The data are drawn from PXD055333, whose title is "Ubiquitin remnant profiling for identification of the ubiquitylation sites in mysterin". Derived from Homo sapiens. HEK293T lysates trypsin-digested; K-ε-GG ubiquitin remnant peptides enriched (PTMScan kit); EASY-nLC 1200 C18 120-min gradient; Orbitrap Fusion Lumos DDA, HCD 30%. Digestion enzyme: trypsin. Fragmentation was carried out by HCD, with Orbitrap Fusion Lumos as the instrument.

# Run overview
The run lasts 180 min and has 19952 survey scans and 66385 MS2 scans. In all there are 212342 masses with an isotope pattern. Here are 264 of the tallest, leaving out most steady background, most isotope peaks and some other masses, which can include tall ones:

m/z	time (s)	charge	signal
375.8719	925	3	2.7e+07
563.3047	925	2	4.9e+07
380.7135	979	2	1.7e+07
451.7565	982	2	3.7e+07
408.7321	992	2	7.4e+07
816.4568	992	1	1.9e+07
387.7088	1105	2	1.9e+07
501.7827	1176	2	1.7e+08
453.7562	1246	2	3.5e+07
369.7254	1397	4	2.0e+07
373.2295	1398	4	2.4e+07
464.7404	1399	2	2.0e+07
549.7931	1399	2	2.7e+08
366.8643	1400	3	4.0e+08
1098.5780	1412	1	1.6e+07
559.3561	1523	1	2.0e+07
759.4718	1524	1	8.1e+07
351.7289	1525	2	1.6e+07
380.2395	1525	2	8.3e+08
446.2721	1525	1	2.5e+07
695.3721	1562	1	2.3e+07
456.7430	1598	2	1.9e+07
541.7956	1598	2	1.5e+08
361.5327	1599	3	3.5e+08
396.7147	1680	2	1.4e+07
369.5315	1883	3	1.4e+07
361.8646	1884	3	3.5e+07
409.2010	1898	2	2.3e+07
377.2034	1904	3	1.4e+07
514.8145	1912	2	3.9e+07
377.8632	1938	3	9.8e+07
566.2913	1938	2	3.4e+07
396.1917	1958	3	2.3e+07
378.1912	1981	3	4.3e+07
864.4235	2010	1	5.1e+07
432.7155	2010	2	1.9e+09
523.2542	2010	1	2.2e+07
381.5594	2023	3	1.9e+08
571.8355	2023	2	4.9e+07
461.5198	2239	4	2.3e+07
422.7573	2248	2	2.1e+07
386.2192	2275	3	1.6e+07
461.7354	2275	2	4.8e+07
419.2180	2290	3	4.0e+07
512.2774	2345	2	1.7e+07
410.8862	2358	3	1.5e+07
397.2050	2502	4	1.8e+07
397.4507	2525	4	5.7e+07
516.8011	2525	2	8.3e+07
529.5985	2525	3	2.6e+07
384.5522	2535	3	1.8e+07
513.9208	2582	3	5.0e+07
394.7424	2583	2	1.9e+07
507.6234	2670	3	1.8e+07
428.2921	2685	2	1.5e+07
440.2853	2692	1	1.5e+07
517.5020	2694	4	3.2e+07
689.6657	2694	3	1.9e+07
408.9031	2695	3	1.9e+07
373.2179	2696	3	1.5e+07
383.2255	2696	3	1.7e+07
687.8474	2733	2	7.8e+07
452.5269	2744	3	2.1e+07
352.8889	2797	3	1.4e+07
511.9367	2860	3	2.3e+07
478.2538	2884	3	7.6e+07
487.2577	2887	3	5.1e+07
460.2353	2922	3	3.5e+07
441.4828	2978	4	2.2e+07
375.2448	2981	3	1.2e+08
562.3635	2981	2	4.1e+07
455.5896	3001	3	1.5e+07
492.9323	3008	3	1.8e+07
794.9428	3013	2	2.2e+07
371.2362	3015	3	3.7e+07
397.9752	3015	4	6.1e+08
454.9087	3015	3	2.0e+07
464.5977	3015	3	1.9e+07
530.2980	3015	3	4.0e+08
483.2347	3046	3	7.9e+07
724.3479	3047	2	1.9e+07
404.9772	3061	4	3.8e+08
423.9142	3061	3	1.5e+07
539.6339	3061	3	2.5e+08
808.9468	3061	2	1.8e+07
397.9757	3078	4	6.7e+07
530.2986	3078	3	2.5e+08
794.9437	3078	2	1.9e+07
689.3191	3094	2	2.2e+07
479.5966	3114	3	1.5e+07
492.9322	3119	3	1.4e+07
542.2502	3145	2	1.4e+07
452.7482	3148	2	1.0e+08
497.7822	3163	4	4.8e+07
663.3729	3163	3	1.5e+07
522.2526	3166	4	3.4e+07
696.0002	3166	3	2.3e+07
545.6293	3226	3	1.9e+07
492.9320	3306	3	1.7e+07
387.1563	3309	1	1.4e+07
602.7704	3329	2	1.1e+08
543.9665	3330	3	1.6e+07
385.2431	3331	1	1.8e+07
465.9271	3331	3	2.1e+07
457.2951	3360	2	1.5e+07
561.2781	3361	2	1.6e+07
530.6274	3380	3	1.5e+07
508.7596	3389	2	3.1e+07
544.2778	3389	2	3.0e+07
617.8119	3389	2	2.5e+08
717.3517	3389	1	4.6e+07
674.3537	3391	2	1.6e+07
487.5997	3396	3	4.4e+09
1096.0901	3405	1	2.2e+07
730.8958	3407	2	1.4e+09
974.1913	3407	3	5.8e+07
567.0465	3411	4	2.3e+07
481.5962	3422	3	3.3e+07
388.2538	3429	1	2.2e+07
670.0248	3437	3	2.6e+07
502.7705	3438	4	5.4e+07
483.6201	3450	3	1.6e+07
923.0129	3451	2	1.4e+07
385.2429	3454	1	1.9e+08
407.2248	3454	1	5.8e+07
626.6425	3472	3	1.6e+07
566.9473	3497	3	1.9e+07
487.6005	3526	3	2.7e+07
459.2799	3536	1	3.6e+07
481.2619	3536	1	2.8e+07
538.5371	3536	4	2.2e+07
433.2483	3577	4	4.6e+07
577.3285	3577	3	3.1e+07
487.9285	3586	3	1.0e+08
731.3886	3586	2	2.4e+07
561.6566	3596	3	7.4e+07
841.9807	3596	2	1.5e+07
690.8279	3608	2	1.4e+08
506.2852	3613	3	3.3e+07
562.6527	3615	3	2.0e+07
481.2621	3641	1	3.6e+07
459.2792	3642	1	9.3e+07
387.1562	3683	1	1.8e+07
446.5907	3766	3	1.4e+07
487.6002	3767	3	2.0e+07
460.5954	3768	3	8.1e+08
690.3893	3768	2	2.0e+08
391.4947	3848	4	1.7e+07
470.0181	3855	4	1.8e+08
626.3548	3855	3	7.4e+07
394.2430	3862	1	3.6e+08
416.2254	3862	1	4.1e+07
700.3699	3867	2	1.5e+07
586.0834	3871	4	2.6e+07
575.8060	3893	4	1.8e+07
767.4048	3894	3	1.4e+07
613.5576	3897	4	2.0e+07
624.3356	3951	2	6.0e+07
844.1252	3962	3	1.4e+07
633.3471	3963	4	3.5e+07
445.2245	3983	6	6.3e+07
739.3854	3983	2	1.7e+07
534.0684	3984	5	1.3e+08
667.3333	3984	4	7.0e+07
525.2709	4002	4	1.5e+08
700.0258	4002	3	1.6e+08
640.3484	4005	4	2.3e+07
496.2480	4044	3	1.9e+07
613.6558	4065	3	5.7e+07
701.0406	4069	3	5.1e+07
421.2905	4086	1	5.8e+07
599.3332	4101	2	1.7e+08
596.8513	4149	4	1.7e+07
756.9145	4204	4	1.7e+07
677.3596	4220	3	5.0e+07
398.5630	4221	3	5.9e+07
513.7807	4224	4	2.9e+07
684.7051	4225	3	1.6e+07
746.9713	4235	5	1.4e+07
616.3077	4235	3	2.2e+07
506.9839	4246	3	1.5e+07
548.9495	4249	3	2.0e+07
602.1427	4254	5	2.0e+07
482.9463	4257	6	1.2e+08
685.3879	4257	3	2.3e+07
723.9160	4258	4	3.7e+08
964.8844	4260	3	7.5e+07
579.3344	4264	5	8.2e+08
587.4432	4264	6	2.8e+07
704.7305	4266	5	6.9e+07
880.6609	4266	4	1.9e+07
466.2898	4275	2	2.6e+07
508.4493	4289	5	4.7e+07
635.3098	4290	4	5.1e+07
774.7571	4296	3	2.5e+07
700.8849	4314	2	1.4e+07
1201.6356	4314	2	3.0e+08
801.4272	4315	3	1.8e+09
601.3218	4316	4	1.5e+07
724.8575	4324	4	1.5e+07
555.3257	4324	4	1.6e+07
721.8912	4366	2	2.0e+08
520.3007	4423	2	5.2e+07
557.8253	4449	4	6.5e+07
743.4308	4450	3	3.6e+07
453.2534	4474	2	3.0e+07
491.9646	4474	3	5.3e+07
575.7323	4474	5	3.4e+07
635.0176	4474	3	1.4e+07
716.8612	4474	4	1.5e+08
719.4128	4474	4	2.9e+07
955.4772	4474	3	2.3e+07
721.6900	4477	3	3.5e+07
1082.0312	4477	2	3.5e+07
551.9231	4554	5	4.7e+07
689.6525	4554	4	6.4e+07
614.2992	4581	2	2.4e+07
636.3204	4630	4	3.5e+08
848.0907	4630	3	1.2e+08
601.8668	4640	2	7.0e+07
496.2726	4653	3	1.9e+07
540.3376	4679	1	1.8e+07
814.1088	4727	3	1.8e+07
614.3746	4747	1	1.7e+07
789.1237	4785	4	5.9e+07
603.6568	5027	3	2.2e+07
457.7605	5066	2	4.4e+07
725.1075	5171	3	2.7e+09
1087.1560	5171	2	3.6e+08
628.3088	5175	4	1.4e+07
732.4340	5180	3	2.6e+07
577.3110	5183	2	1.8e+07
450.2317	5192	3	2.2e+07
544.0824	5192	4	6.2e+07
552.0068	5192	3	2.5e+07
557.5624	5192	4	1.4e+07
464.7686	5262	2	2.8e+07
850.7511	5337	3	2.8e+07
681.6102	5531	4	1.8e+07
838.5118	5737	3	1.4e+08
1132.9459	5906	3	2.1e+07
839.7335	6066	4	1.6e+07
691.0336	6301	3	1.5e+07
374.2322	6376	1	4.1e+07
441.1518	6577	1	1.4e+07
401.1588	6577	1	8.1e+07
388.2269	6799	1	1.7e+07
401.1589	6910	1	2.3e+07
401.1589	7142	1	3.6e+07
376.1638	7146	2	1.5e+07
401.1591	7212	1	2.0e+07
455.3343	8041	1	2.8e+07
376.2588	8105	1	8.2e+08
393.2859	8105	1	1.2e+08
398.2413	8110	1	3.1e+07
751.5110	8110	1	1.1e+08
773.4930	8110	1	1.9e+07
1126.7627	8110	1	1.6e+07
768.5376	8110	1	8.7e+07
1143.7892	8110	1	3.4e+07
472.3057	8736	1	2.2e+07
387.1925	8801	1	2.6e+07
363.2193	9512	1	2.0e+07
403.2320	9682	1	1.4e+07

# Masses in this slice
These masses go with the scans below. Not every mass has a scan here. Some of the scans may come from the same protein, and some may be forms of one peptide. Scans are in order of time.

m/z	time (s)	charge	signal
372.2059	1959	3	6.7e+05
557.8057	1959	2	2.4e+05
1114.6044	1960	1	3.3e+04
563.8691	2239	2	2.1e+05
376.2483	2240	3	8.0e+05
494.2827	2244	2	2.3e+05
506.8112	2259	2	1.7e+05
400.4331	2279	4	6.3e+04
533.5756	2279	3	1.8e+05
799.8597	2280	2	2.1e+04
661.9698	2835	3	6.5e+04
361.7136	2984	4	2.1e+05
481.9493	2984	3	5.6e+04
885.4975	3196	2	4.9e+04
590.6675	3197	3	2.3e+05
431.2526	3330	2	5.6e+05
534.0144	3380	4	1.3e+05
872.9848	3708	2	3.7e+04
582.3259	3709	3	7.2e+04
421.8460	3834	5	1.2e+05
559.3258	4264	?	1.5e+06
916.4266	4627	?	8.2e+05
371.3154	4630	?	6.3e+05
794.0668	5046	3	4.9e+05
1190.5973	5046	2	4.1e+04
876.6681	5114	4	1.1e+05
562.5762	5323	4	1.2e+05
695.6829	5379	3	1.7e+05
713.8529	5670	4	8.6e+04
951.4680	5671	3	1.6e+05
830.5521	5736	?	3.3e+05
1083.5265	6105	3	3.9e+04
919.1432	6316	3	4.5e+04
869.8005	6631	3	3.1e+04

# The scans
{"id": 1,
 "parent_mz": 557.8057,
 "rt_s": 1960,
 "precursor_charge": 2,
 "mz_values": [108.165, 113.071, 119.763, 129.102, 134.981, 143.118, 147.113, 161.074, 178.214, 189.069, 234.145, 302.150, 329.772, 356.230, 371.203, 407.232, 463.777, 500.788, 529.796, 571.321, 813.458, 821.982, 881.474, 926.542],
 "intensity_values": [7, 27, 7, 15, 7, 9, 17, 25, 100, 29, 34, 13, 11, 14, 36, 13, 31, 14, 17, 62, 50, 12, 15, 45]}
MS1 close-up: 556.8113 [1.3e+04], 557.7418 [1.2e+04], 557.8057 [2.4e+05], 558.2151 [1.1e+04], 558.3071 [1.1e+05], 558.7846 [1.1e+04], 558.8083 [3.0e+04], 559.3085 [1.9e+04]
Matched peaks: 129.102 y1-H2O; 147.113 y1; 161.074 a2; 189.069 b2; 234.145 y2; 302.150 b3; 356.230 int. LK[GG]; 371.203 y3; 407.232 y6++; 463.777 y7++; 571.321 y5; 813.458 y6; 881.474 b7; 926.542 y7
Best hit: GMLK[GG]SIHSK - 0.99
Protein: Golgi SNAP receptor complex member 1 (GOSR1, O95249)

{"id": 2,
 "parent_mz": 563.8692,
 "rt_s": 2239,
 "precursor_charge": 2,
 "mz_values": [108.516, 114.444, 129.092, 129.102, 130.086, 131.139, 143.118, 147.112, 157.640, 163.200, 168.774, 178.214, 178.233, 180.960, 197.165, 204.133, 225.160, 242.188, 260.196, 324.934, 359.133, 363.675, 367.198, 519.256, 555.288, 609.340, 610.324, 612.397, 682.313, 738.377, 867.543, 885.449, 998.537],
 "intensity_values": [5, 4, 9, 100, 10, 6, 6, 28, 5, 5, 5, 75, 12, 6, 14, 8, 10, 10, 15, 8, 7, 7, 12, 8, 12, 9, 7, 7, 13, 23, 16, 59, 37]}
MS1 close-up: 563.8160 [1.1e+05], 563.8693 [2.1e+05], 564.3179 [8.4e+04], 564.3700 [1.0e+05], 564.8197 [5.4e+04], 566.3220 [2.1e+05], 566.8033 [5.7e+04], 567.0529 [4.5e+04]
Matched peaks: 129.102 y1-H2O; 130.086 y1-NH3; 147.112 y1; 225.160 b2-NH3; 242.188 b2; 260.196 y2; 867.543 b7
Best hit: KLQK[GG]AALLK - 0.90
Protein: Large ribosomal subunit protein eL14 (RPL14, P50914)

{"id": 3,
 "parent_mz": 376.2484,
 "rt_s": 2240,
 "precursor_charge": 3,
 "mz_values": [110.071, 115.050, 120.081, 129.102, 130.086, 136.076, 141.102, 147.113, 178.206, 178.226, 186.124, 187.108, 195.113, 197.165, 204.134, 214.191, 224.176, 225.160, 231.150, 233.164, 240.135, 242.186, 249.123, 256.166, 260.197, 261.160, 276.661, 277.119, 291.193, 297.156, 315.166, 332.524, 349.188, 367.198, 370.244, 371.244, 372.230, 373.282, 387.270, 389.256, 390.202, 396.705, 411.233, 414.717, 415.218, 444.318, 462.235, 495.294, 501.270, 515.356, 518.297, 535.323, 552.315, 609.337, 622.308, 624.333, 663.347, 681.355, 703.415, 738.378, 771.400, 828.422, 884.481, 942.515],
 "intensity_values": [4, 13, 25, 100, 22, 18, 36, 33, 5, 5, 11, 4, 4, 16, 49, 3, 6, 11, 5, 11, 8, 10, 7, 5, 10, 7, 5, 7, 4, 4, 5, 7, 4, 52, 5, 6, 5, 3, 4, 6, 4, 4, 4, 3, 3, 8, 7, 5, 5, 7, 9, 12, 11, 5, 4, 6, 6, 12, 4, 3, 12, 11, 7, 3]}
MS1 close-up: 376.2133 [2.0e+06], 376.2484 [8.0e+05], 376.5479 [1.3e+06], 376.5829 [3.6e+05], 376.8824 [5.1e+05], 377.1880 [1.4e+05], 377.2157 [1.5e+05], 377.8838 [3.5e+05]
Same neutral mass as scan 2, at another charge and at about the same time. Recurring here: scan 2's b2, y1 and y2.
Matched peaks: 129.102 y1-H2O; 130.086 y1-NH3; 147.113 y1; 214.191 a2; 224.176 b2-H2O; 225.160 b2-NH3; 242.186 b2; 260.197 y2; 370.244 b3; 373.282 y3; 444.318 y4; 515.356 y5
Best hit: KLQK[GG]AALLK - 0.98
Protein: Large ribosomal subunit protein eL14 (RPL14, P50914)

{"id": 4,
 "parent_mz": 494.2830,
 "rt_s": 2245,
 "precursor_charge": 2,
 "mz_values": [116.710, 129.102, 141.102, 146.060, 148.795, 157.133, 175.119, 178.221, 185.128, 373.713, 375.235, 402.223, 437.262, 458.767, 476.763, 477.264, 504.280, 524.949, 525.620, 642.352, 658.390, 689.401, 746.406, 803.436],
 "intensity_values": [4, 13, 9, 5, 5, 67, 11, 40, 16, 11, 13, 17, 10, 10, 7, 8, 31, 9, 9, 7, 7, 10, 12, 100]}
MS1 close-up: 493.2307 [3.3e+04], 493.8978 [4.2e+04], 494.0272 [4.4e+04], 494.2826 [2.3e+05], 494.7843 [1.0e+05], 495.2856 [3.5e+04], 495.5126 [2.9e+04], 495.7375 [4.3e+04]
Matched peaks: 157.133 a2; 175.119 y1; 185.128 b2; 373.713 y5++; 375.235 y3; 402.223 y6++; 458.767 y7++; 504.280 y4; 803.436 y6
Best hit: ALGK[GG]ESLR - 0.99
Protein: Galactokinase (GALK1, P51570)

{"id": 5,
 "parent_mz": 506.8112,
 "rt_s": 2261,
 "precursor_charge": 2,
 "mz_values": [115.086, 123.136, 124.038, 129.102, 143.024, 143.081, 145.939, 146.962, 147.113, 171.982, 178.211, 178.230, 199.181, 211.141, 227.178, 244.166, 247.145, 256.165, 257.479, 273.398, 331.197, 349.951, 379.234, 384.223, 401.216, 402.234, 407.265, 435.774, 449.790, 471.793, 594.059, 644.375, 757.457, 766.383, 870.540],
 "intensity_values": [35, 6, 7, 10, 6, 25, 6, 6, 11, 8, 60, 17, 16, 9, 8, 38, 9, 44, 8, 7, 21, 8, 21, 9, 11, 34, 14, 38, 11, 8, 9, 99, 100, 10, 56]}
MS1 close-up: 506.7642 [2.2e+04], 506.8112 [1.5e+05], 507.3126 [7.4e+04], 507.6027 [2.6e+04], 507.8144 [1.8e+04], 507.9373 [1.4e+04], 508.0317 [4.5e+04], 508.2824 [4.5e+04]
Matched peaks: 115.086 a2; 129.102 y1-H2O; 143.081 b2; 147.113 y1; 199.181 int. LL-CO; 227.178 int. LL; 244.166 y2; 256.165 b3; 331.197 y3; 379.234 y6++; 384.223 y4-H2O; 401.216 int. K[GG]AS; 402.234 y4; 435.774 y7++; 644.375 y5; 757.457 y6; 870.540 y7
Best hit: AALLK[GG]ASPK - 0.99
Protein: Large ribosomal subunit protein eL14 (RPL14, P50914)

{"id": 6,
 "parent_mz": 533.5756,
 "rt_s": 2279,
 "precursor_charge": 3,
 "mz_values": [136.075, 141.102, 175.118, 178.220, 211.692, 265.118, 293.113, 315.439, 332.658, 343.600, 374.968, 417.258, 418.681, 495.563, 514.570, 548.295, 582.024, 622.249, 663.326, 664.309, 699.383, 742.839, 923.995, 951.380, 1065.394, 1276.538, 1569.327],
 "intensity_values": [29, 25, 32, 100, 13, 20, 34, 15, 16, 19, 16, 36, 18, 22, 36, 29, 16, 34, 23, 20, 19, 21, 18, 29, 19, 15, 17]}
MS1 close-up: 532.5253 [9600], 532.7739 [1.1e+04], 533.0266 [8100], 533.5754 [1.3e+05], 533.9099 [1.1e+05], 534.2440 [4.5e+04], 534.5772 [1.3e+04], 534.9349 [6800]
Matched peaks: 136.075 Y immonium; 175.118 y1; 332.658 y5++; 418.681 y7++; 622.249 y10++; 664.309 y5; 951.380 y8
Best hit: K[GG]IYEDGDDDMKR - 0.90
Protein: Calcyclin-binding protein (CACYBP, Q9HB71)

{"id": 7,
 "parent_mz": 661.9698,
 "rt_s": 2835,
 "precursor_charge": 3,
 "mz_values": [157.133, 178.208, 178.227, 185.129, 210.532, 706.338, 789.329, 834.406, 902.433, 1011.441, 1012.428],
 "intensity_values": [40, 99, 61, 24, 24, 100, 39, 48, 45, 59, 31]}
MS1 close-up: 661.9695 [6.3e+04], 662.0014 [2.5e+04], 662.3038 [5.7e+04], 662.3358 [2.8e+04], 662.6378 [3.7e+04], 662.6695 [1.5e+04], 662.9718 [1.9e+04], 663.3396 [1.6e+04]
Matched peaks: 157.133 int. LA-CO; 185.129 int. LA; 706.338 y7; 789.329 b7; 902.433 b8; 1011.441 y10
Best hit: GK[GG]GEDSTLASSMGEATNSK - 0.60 / something unlisted - 0.40
Protein: Helicase ARIP4 (RAD54L2, Q9Y4B4), if the peptide is right

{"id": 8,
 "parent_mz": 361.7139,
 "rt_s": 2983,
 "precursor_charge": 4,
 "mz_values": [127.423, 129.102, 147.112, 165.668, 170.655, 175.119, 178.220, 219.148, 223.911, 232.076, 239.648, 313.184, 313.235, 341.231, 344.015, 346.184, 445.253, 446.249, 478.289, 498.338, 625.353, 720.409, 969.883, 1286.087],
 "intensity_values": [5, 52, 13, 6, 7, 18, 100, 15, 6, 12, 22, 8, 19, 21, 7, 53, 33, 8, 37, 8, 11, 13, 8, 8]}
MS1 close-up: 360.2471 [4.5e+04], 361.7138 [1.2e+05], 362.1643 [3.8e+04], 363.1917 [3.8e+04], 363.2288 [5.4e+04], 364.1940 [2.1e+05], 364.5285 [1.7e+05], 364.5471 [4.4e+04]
Matched peaks: 175.119 y1; 239.648 b4++; 313.184 b5++; 313.235 a3; 341.231 b3; 346.184 y3; 445.253 y4; 478.289 b4; 625.353 b5; 720.409 y6
Best hit: RALHFVFKVGNR - 0.99
Protein: Glyoxalase domain-containing protein 4 (GLOD4, Q9HC38)

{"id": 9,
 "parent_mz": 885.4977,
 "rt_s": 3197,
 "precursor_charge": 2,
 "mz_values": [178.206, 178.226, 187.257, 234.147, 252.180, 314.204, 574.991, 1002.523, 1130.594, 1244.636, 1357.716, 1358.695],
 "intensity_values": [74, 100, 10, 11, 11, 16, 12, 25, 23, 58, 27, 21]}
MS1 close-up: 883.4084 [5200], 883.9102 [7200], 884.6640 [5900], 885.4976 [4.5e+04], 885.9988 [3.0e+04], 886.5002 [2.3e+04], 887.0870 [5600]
Matched peaks: 314.204 b3; 1002.523 y7; 1130.594 y8; 1244.636 y9; 1357.716 y10
Best hit: VLTVINQTQK[GG]ENLR - 0.90
Protein: Large ribosomal subunit protein uL29 (RPL35, P42766)

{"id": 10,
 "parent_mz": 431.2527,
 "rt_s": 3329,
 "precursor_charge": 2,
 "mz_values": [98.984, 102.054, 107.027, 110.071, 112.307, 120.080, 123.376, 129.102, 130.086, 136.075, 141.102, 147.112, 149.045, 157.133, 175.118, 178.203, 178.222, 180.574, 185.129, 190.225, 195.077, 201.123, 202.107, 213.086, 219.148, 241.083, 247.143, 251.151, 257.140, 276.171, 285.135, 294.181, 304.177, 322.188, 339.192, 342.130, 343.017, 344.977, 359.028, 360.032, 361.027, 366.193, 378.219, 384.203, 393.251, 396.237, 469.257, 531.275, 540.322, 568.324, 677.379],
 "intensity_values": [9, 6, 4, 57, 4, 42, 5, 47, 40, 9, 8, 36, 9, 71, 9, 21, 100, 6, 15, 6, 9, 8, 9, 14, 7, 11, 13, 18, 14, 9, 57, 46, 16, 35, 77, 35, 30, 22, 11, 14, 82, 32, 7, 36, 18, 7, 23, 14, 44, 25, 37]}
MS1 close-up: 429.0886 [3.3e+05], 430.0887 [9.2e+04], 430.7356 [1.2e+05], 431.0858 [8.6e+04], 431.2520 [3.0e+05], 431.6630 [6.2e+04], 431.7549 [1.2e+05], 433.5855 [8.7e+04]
Matched peaks: 110.071 H immonium; 120.080 F immonium; 129.102 y1-H2O; 130.086 y1-NH3; 147.112 y1; 157.133 a2; 185.129 b2; 219.148 int. FV-CO; 247.143 int. FV; 251.151 int. LH; 257.140 int. HF-CO; 276.171 y2-H2O; 285.135 int. HF; 294.181 y2; 304.177 b3-H2O; 322.188 b3; 339.192 y5++; 384.203 int. HFV; 393.251 y3; 469.257 b4; 531.275 int. HFVF; 540.322 y4; 568.324 b5; 677.379 y5
Best hit: ALHFVFK - 0.98
Protein: Glyoxalase domain-containing protein 4 (GLOD4, Q9HC38)

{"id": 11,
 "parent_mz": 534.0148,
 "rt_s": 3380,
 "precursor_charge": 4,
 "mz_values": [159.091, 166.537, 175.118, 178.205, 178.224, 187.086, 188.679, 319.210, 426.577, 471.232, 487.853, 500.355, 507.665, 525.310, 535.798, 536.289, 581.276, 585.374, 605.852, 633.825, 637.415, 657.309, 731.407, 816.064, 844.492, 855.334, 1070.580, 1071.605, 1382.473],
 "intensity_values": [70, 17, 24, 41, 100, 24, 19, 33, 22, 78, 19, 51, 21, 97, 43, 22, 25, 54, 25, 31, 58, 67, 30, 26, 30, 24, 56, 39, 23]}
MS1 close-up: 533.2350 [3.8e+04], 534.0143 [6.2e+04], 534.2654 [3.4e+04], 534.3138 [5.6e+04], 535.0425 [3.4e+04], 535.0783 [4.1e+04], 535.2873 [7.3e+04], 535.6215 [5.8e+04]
Matched peaks: 159.091 W immonium; 471.232 b5; 535.798 y8++; 657.309 b6; 731.407 y5; 844.492 y6; 1070.580 y8
Best hit: RGEAGWEGGYPEIVK[GG]ENK - 0.75 / RGEAGWEGGYPEIVKENK[GG] - 0.15
The peaks do not settle the modification site.
Protein: RNA cytosine C(5)-methyltransferase NSUN2 (NSUN2, Q08J23)

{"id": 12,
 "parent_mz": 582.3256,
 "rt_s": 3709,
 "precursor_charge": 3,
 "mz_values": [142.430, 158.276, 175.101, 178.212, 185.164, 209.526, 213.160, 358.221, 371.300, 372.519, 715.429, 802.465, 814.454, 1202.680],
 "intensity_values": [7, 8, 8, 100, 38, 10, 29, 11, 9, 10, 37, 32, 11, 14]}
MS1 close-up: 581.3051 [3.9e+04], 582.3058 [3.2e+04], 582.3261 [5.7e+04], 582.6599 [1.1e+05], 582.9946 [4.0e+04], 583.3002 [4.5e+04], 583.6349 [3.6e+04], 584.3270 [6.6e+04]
Matched peaks: 185.164 a2; 213.160 b2; 358.221 y7++; 715.429 y7; 802.465 y8; 1202.680 y11
Best hit: VLAQMSK[GG]ASPSSLLAK - 0.90
Protein: Transmembrane protein 94 (TMEM94, Q12767)

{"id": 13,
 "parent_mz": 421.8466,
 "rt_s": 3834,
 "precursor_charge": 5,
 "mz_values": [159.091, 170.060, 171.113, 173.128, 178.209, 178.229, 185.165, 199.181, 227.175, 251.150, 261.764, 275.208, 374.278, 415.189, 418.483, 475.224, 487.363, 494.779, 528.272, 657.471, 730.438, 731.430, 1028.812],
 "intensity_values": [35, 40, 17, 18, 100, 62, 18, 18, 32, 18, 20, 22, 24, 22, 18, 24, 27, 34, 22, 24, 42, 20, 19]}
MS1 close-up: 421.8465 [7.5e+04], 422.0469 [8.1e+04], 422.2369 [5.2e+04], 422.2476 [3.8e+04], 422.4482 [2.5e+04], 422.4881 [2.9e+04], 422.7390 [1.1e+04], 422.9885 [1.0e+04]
Matched peaks: 199.181 a2; 227.175 b2; 275.208 y2; 374.278 y3; 487.363 y4; 528.272 b10++; 657.471 y6
Best hit: ILPHHQNTGGFFVAVLVKK - 0.90
Protein: RNA cytosine C(5)-methyltransferase NSUN2 (NSUN2, Q08J23)

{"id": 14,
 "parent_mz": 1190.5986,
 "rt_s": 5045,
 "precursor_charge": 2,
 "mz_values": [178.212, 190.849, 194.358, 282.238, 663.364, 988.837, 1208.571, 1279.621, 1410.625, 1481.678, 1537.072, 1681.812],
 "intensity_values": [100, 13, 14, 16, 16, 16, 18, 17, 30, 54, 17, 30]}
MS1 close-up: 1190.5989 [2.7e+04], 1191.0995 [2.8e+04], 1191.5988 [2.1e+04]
Matched peaks: 1208.571 y9; 1279.621 y10; 1410.625 y11; 1481.678 y12; 1681.812 y14
Best hit: LIEETISIAMATK[GG]ENMTSQR - 0.90
Protein: Golgi SNAP receptor complex member 1 (GOSR1, O95249)

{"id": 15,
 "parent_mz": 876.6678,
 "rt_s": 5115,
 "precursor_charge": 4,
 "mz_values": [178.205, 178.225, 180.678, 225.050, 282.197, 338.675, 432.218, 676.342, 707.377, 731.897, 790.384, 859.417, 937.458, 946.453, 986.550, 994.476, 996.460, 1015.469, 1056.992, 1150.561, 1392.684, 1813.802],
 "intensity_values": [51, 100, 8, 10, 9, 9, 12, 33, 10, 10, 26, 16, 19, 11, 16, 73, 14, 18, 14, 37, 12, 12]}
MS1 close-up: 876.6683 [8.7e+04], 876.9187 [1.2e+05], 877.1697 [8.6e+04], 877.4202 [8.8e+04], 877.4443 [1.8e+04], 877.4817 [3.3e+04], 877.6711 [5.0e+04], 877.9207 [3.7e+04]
Matched peaks: 338.675 y5++; 432.218 y3; 676.342 y5; 790.384 y6; 859.417 b9; 937.458 y7; 946.453 b10; 994.476 y8; 1015.469 b11-H2O; 1056.992 b20++; 1150.561 y10
Best hit: GKGEDSTLASSMGEATNSK[GG]FLQGVGFNPFQER - 0.90
Protein: Helicase ARIP4 (RAD54L2, Q9Y4B4)

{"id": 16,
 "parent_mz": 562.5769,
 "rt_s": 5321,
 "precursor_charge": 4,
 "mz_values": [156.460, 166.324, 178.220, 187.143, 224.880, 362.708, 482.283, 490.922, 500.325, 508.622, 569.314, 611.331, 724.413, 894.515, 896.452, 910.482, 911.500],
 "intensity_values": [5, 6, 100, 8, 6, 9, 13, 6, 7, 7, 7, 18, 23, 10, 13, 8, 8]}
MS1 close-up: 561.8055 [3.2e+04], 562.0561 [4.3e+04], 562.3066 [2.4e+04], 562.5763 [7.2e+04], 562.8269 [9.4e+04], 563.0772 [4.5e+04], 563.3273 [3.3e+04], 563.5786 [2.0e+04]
Matched peaks: 362.708 y6++; 482.283 y4; 508.622 b13+++; 611.331 y5; 724.413 y6; 894.515 y8
Best hit: KALSVLK[GG]EQLEAVLEGHLR - 0.30 / K[GG]ALSVLKEQLEAVLEGHLR - 0.25 / something unlisted - 0.45
The peaks do not settle the modification site.
Protein: Transmembrane protein 94 (TMEM94, Q12767), if the peptide is right

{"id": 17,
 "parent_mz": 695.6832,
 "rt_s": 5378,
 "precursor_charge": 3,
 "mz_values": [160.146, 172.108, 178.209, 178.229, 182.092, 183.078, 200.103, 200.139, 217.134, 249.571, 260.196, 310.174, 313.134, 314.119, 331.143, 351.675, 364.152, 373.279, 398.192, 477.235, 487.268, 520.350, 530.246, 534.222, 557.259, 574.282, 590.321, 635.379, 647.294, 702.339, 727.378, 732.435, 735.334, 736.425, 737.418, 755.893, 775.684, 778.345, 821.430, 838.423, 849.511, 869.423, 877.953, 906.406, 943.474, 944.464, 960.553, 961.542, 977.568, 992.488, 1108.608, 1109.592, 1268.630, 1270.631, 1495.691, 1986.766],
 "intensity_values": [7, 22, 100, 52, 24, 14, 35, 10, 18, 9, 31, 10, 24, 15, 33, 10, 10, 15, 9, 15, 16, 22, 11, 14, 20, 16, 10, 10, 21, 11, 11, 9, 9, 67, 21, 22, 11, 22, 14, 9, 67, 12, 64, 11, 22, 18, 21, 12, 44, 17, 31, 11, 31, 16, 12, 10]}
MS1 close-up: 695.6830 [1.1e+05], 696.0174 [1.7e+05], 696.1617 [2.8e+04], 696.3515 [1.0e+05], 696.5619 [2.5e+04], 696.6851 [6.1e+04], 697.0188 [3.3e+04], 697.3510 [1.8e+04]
Matched peaks: 172.108 a2; 182.092 b2-H2O; 183.078 b2-NH3; 200.103 b2; 260.196 y2; 313.134 b3-H2O; 314.119 b3-NH3; 331.143 b3; 364.152 int. TDF; 373.279 y3; 477.235 int. LTDF; 487.268 int. PFK[GG]; 520.350 y4; 557.259 b5-H2O; 635.379 y5; 647.294 int. PFK[GG]C[Carbamidomethyl]; 736.425 y6; 755.893 y11++; 849.511 y7; 877.953 y13++; 943.474 y14++; 977.568 y8; 1108.608 y9; 1268.630 y10
Best hit: QAMPFK[GG]C[Carbamidomethyl]MQLTDFILK - 0.99
Protein: Large ribosomal subunit protein eL14 (RPL14, P50914)

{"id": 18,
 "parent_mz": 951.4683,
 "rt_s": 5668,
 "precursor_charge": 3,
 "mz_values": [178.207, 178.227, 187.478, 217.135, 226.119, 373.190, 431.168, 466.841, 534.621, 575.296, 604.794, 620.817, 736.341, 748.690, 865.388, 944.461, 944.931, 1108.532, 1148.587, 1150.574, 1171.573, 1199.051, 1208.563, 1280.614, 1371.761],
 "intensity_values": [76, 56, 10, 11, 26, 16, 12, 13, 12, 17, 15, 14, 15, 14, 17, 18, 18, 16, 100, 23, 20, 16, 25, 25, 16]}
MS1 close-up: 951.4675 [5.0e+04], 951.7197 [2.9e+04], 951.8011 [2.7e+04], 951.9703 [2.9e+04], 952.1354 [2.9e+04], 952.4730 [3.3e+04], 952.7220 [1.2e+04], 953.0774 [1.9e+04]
Matched peaks: 373.190 y3-NH3; 604.794 y9++; 620.817 b11-H2O++; 736.341 y6; 865.388 y7; 1171.573 b10; 1208.563 y9
Best hit: NSDRLIEETISIAMATK[GG]ENMTSQR - 0.60 / something unlisted - 0.40
Protein: Golgi SNAP receptor complex member 1 (GOSR1, O95249), if the peptide is right

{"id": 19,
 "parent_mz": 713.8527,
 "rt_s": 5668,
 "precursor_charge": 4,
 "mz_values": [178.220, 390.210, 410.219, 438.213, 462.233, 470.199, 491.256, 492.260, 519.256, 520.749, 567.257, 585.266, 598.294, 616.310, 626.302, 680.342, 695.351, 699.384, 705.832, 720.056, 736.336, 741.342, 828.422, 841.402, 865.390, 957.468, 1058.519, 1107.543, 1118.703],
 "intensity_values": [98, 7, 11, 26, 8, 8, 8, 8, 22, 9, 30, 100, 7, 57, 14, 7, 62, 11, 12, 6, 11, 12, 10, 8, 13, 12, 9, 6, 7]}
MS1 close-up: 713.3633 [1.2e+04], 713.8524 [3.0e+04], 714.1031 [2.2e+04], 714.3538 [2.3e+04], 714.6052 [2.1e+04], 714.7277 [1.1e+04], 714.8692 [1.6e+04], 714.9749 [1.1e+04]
Matched peaks: 390.210 y3; 491.256 y4; 520.749 b9-H2O++; 699.384 b6; 705.832 y11++; 736.336 y6; 741.342 y12++; 828.422 b7; 841.402 y14++; 865.390 y7; 957.468 b8; 1058.519 b9; 1107.543 y8
Best hit: NSDRLIEETISIAMATK[GG]ENMTSQR - 0.99
Protein: Golgi SNAP receptor complex member 1 (GOSR1, O95249)

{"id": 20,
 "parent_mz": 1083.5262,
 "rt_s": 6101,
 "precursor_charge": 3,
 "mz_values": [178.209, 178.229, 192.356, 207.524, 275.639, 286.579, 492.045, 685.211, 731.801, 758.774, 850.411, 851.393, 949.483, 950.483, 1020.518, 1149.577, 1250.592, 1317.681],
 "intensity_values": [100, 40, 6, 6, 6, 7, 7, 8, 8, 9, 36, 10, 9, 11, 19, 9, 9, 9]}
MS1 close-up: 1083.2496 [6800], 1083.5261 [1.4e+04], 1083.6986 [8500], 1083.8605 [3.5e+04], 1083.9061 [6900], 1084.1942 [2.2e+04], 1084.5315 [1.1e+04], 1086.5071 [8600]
Matched peaks: 850.411 y7; 949.483 y8; 1020.518 y9; 1149.577 y10; 1250.592 y11
Best hit: ASPSSLLAK[GG]FSEDTLSSYTEAVSSQEMLR - 0.60 / something unlisted - 0.40
Protein: Transmembrane protein 94 (TMEM94, Q12767), if the peptide is right

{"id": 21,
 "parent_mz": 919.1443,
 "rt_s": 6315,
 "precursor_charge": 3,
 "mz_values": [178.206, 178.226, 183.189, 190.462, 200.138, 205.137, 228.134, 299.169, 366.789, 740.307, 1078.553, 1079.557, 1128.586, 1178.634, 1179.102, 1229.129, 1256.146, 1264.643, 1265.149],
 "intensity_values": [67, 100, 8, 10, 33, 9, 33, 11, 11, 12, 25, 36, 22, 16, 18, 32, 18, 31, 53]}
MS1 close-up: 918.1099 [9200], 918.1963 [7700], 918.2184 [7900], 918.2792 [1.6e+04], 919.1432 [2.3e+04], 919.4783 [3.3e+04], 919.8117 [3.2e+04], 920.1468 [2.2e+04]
Matched peaks: 200.138 a2; 228.134 b2; 299.169 b3; 1078.553 y17++; 1079.557 y8; 1229.129 y20++; 1256.146 y21-NH3++; 1264.643 y21++; 1265.149 y21++ M+1
Best hit: NLATTVTEEILEKSFSEFGK[GG]LER - 0.55 / NLATTVTEEILEK[GG]SFSEFGKLER - 0.05 / something unlisted - 0.40
The peaks do not settle the modification site.
Protein: Heterogeneous nuclear ribonucleoprotein R (HNRNPR, O43390), if the peptide is right

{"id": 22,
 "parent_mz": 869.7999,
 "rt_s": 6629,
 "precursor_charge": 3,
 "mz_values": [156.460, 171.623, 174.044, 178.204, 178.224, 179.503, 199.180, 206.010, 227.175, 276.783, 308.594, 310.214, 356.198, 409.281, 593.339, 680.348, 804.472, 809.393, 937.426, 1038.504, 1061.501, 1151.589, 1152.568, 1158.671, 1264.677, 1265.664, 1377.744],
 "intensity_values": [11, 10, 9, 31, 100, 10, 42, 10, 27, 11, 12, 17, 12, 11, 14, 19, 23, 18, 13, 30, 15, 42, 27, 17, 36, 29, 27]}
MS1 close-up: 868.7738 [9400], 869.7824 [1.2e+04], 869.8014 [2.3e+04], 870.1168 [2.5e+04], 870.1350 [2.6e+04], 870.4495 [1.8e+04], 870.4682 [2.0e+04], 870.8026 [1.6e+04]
Matched peaks: 199.180 a2; 227.175 b2; 310.214 b3-H2O; 409.281 b4-H2O; 680.348 y5; 809.393 y6; 1038.504 y8; 1151.589 y9; 1264.677 y10; 1377.744 y11
Best hit: IITVSMEDVK[GG]ILLTQENPFFR - 0.90
Protein: RNA cytosine C(5)-methyltransferase NSUN2 (NSUN2, Q08J23)

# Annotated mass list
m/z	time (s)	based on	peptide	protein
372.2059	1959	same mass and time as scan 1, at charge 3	GMLK[GG]SIHSK	GOSR1
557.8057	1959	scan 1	GMLK[GG]SIHSK	GOSR1
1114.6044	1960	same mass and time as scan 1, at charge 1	GMLK[GG]SIHSK	GOSR1
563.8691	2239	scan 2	KLQK[GG]AALLK	RPL14
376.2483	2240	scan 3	KLQK[GG]AALLK	RPL14
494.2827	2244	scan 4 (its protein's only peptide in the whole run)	ALGK[GG]ESLR	GALK1 (rests on one peptide)
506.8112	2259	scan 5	AALLK[GG]ASPK	RPL14
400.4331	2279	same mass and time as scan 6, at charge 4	K[GG]IYEDGDDDMKR	CACYBP
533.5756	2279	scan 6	K[GG]IYEDGDDDMKR	CACYBP
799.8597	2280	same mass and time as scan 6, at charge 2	K[GG]IYEDGDDDMKR	CACYBP
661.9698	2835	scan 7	GK[GG]GEDSTLASSMGEATNSK (uncertain)	RAD54L2, if the peptide is right
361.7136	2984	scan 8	RALHFVFKVGNR	GLOD4
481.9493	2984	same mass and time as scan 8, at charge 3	RALHFVFKVGNR	GLOD4
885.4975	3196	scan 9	VLTVINQTQK[GG]ENLR	RPL35
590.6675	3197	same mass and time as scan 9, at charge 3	VLTVINQTQK[GG]ENLR	RPL35
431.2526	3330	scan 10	ALHFVFK	GLOD4
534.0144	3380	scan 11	RGEAGWEGGYPEIVK[GG]ENK (site uncertain)	NSUN2
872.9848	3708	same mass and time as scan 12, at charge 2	VLAQMSK[GG]ASPSSLLAK	TMEM94
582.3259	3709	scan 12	VLAQMSK[GG]ASPSSLLAK	TMEM94
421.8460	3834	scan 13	ILPHHQNTGGFFVAVLVKK	NSUN2
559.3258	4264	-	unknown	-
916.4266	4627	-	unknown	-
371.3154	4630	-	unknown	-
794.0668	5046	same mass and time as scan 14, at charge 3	LIEETISIAMATK[GG]ENMTSQR	GOSR1
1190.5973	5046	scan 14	LIEETISIAMATK[GG]ENMTSQR	GOSR1
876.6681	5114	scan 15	GKGEDSTLASSMGEATNSK[GG]FLQGVGFNPFQER	RAD54L2
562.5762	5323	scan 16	KALSVLK[GG]EQLEAVLEGHLR (only a guess)	TMEM94, if the peptide is right
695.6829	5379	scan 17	QAMPFK[GG]C[Carbamidomethyl]MQLTDFILK	RPL14
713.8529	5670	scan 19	NSDRLIEETISIAMATK[GG]ENMTSQR	GOSR1
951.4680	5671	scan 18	NSDRLIEETISIAMATK[GG]ENMTSQR (uncertain)	GOSR1, if the peptide is right
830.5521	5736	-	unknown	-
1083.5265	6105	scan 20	ASPSSLLAK[GG]FSEDTLSSYTEAVSSQEMLR (uncertain)	TMEM94, if the peptide is right
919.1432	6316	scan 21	NLATTVTEEILEKSFSEFGK[GG]LER (uncertain)	HNRNPR, if the peptide is right
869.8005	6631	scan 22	IITVSMEDVK[GG]ILLTQENPFFR	NSUN2

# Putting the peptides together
- Scans 1, 14 and 19: 3 peptides of Golgi SNAP receptor complex member 1 (GOSR1, O95249). These scans cover residues 172-204 of its 250 residues. Scan 18 may belong here too.
- Scans 2, 3, 5 and 17: 3 peptides of Large ribosomal subunit protein eL14 (RPL14, P50914). These scans cover residues 48-63 and 129-141 of its 215 residues.
- Scans 8 and 10: 2 peptides of Glyoxalase domain-containing protein 4 (GLOD4, Q9HC38). These scans cover residues 5-16 of its 313 residues.
- Scans 11, 13 and 22: 3 peptides of RNA cytosine C(5)-methyltransferase NSUN2 (NSUN2, Q08J23). These scans cover residues 29-46, 412-430 and 619-639 of its 767 residues.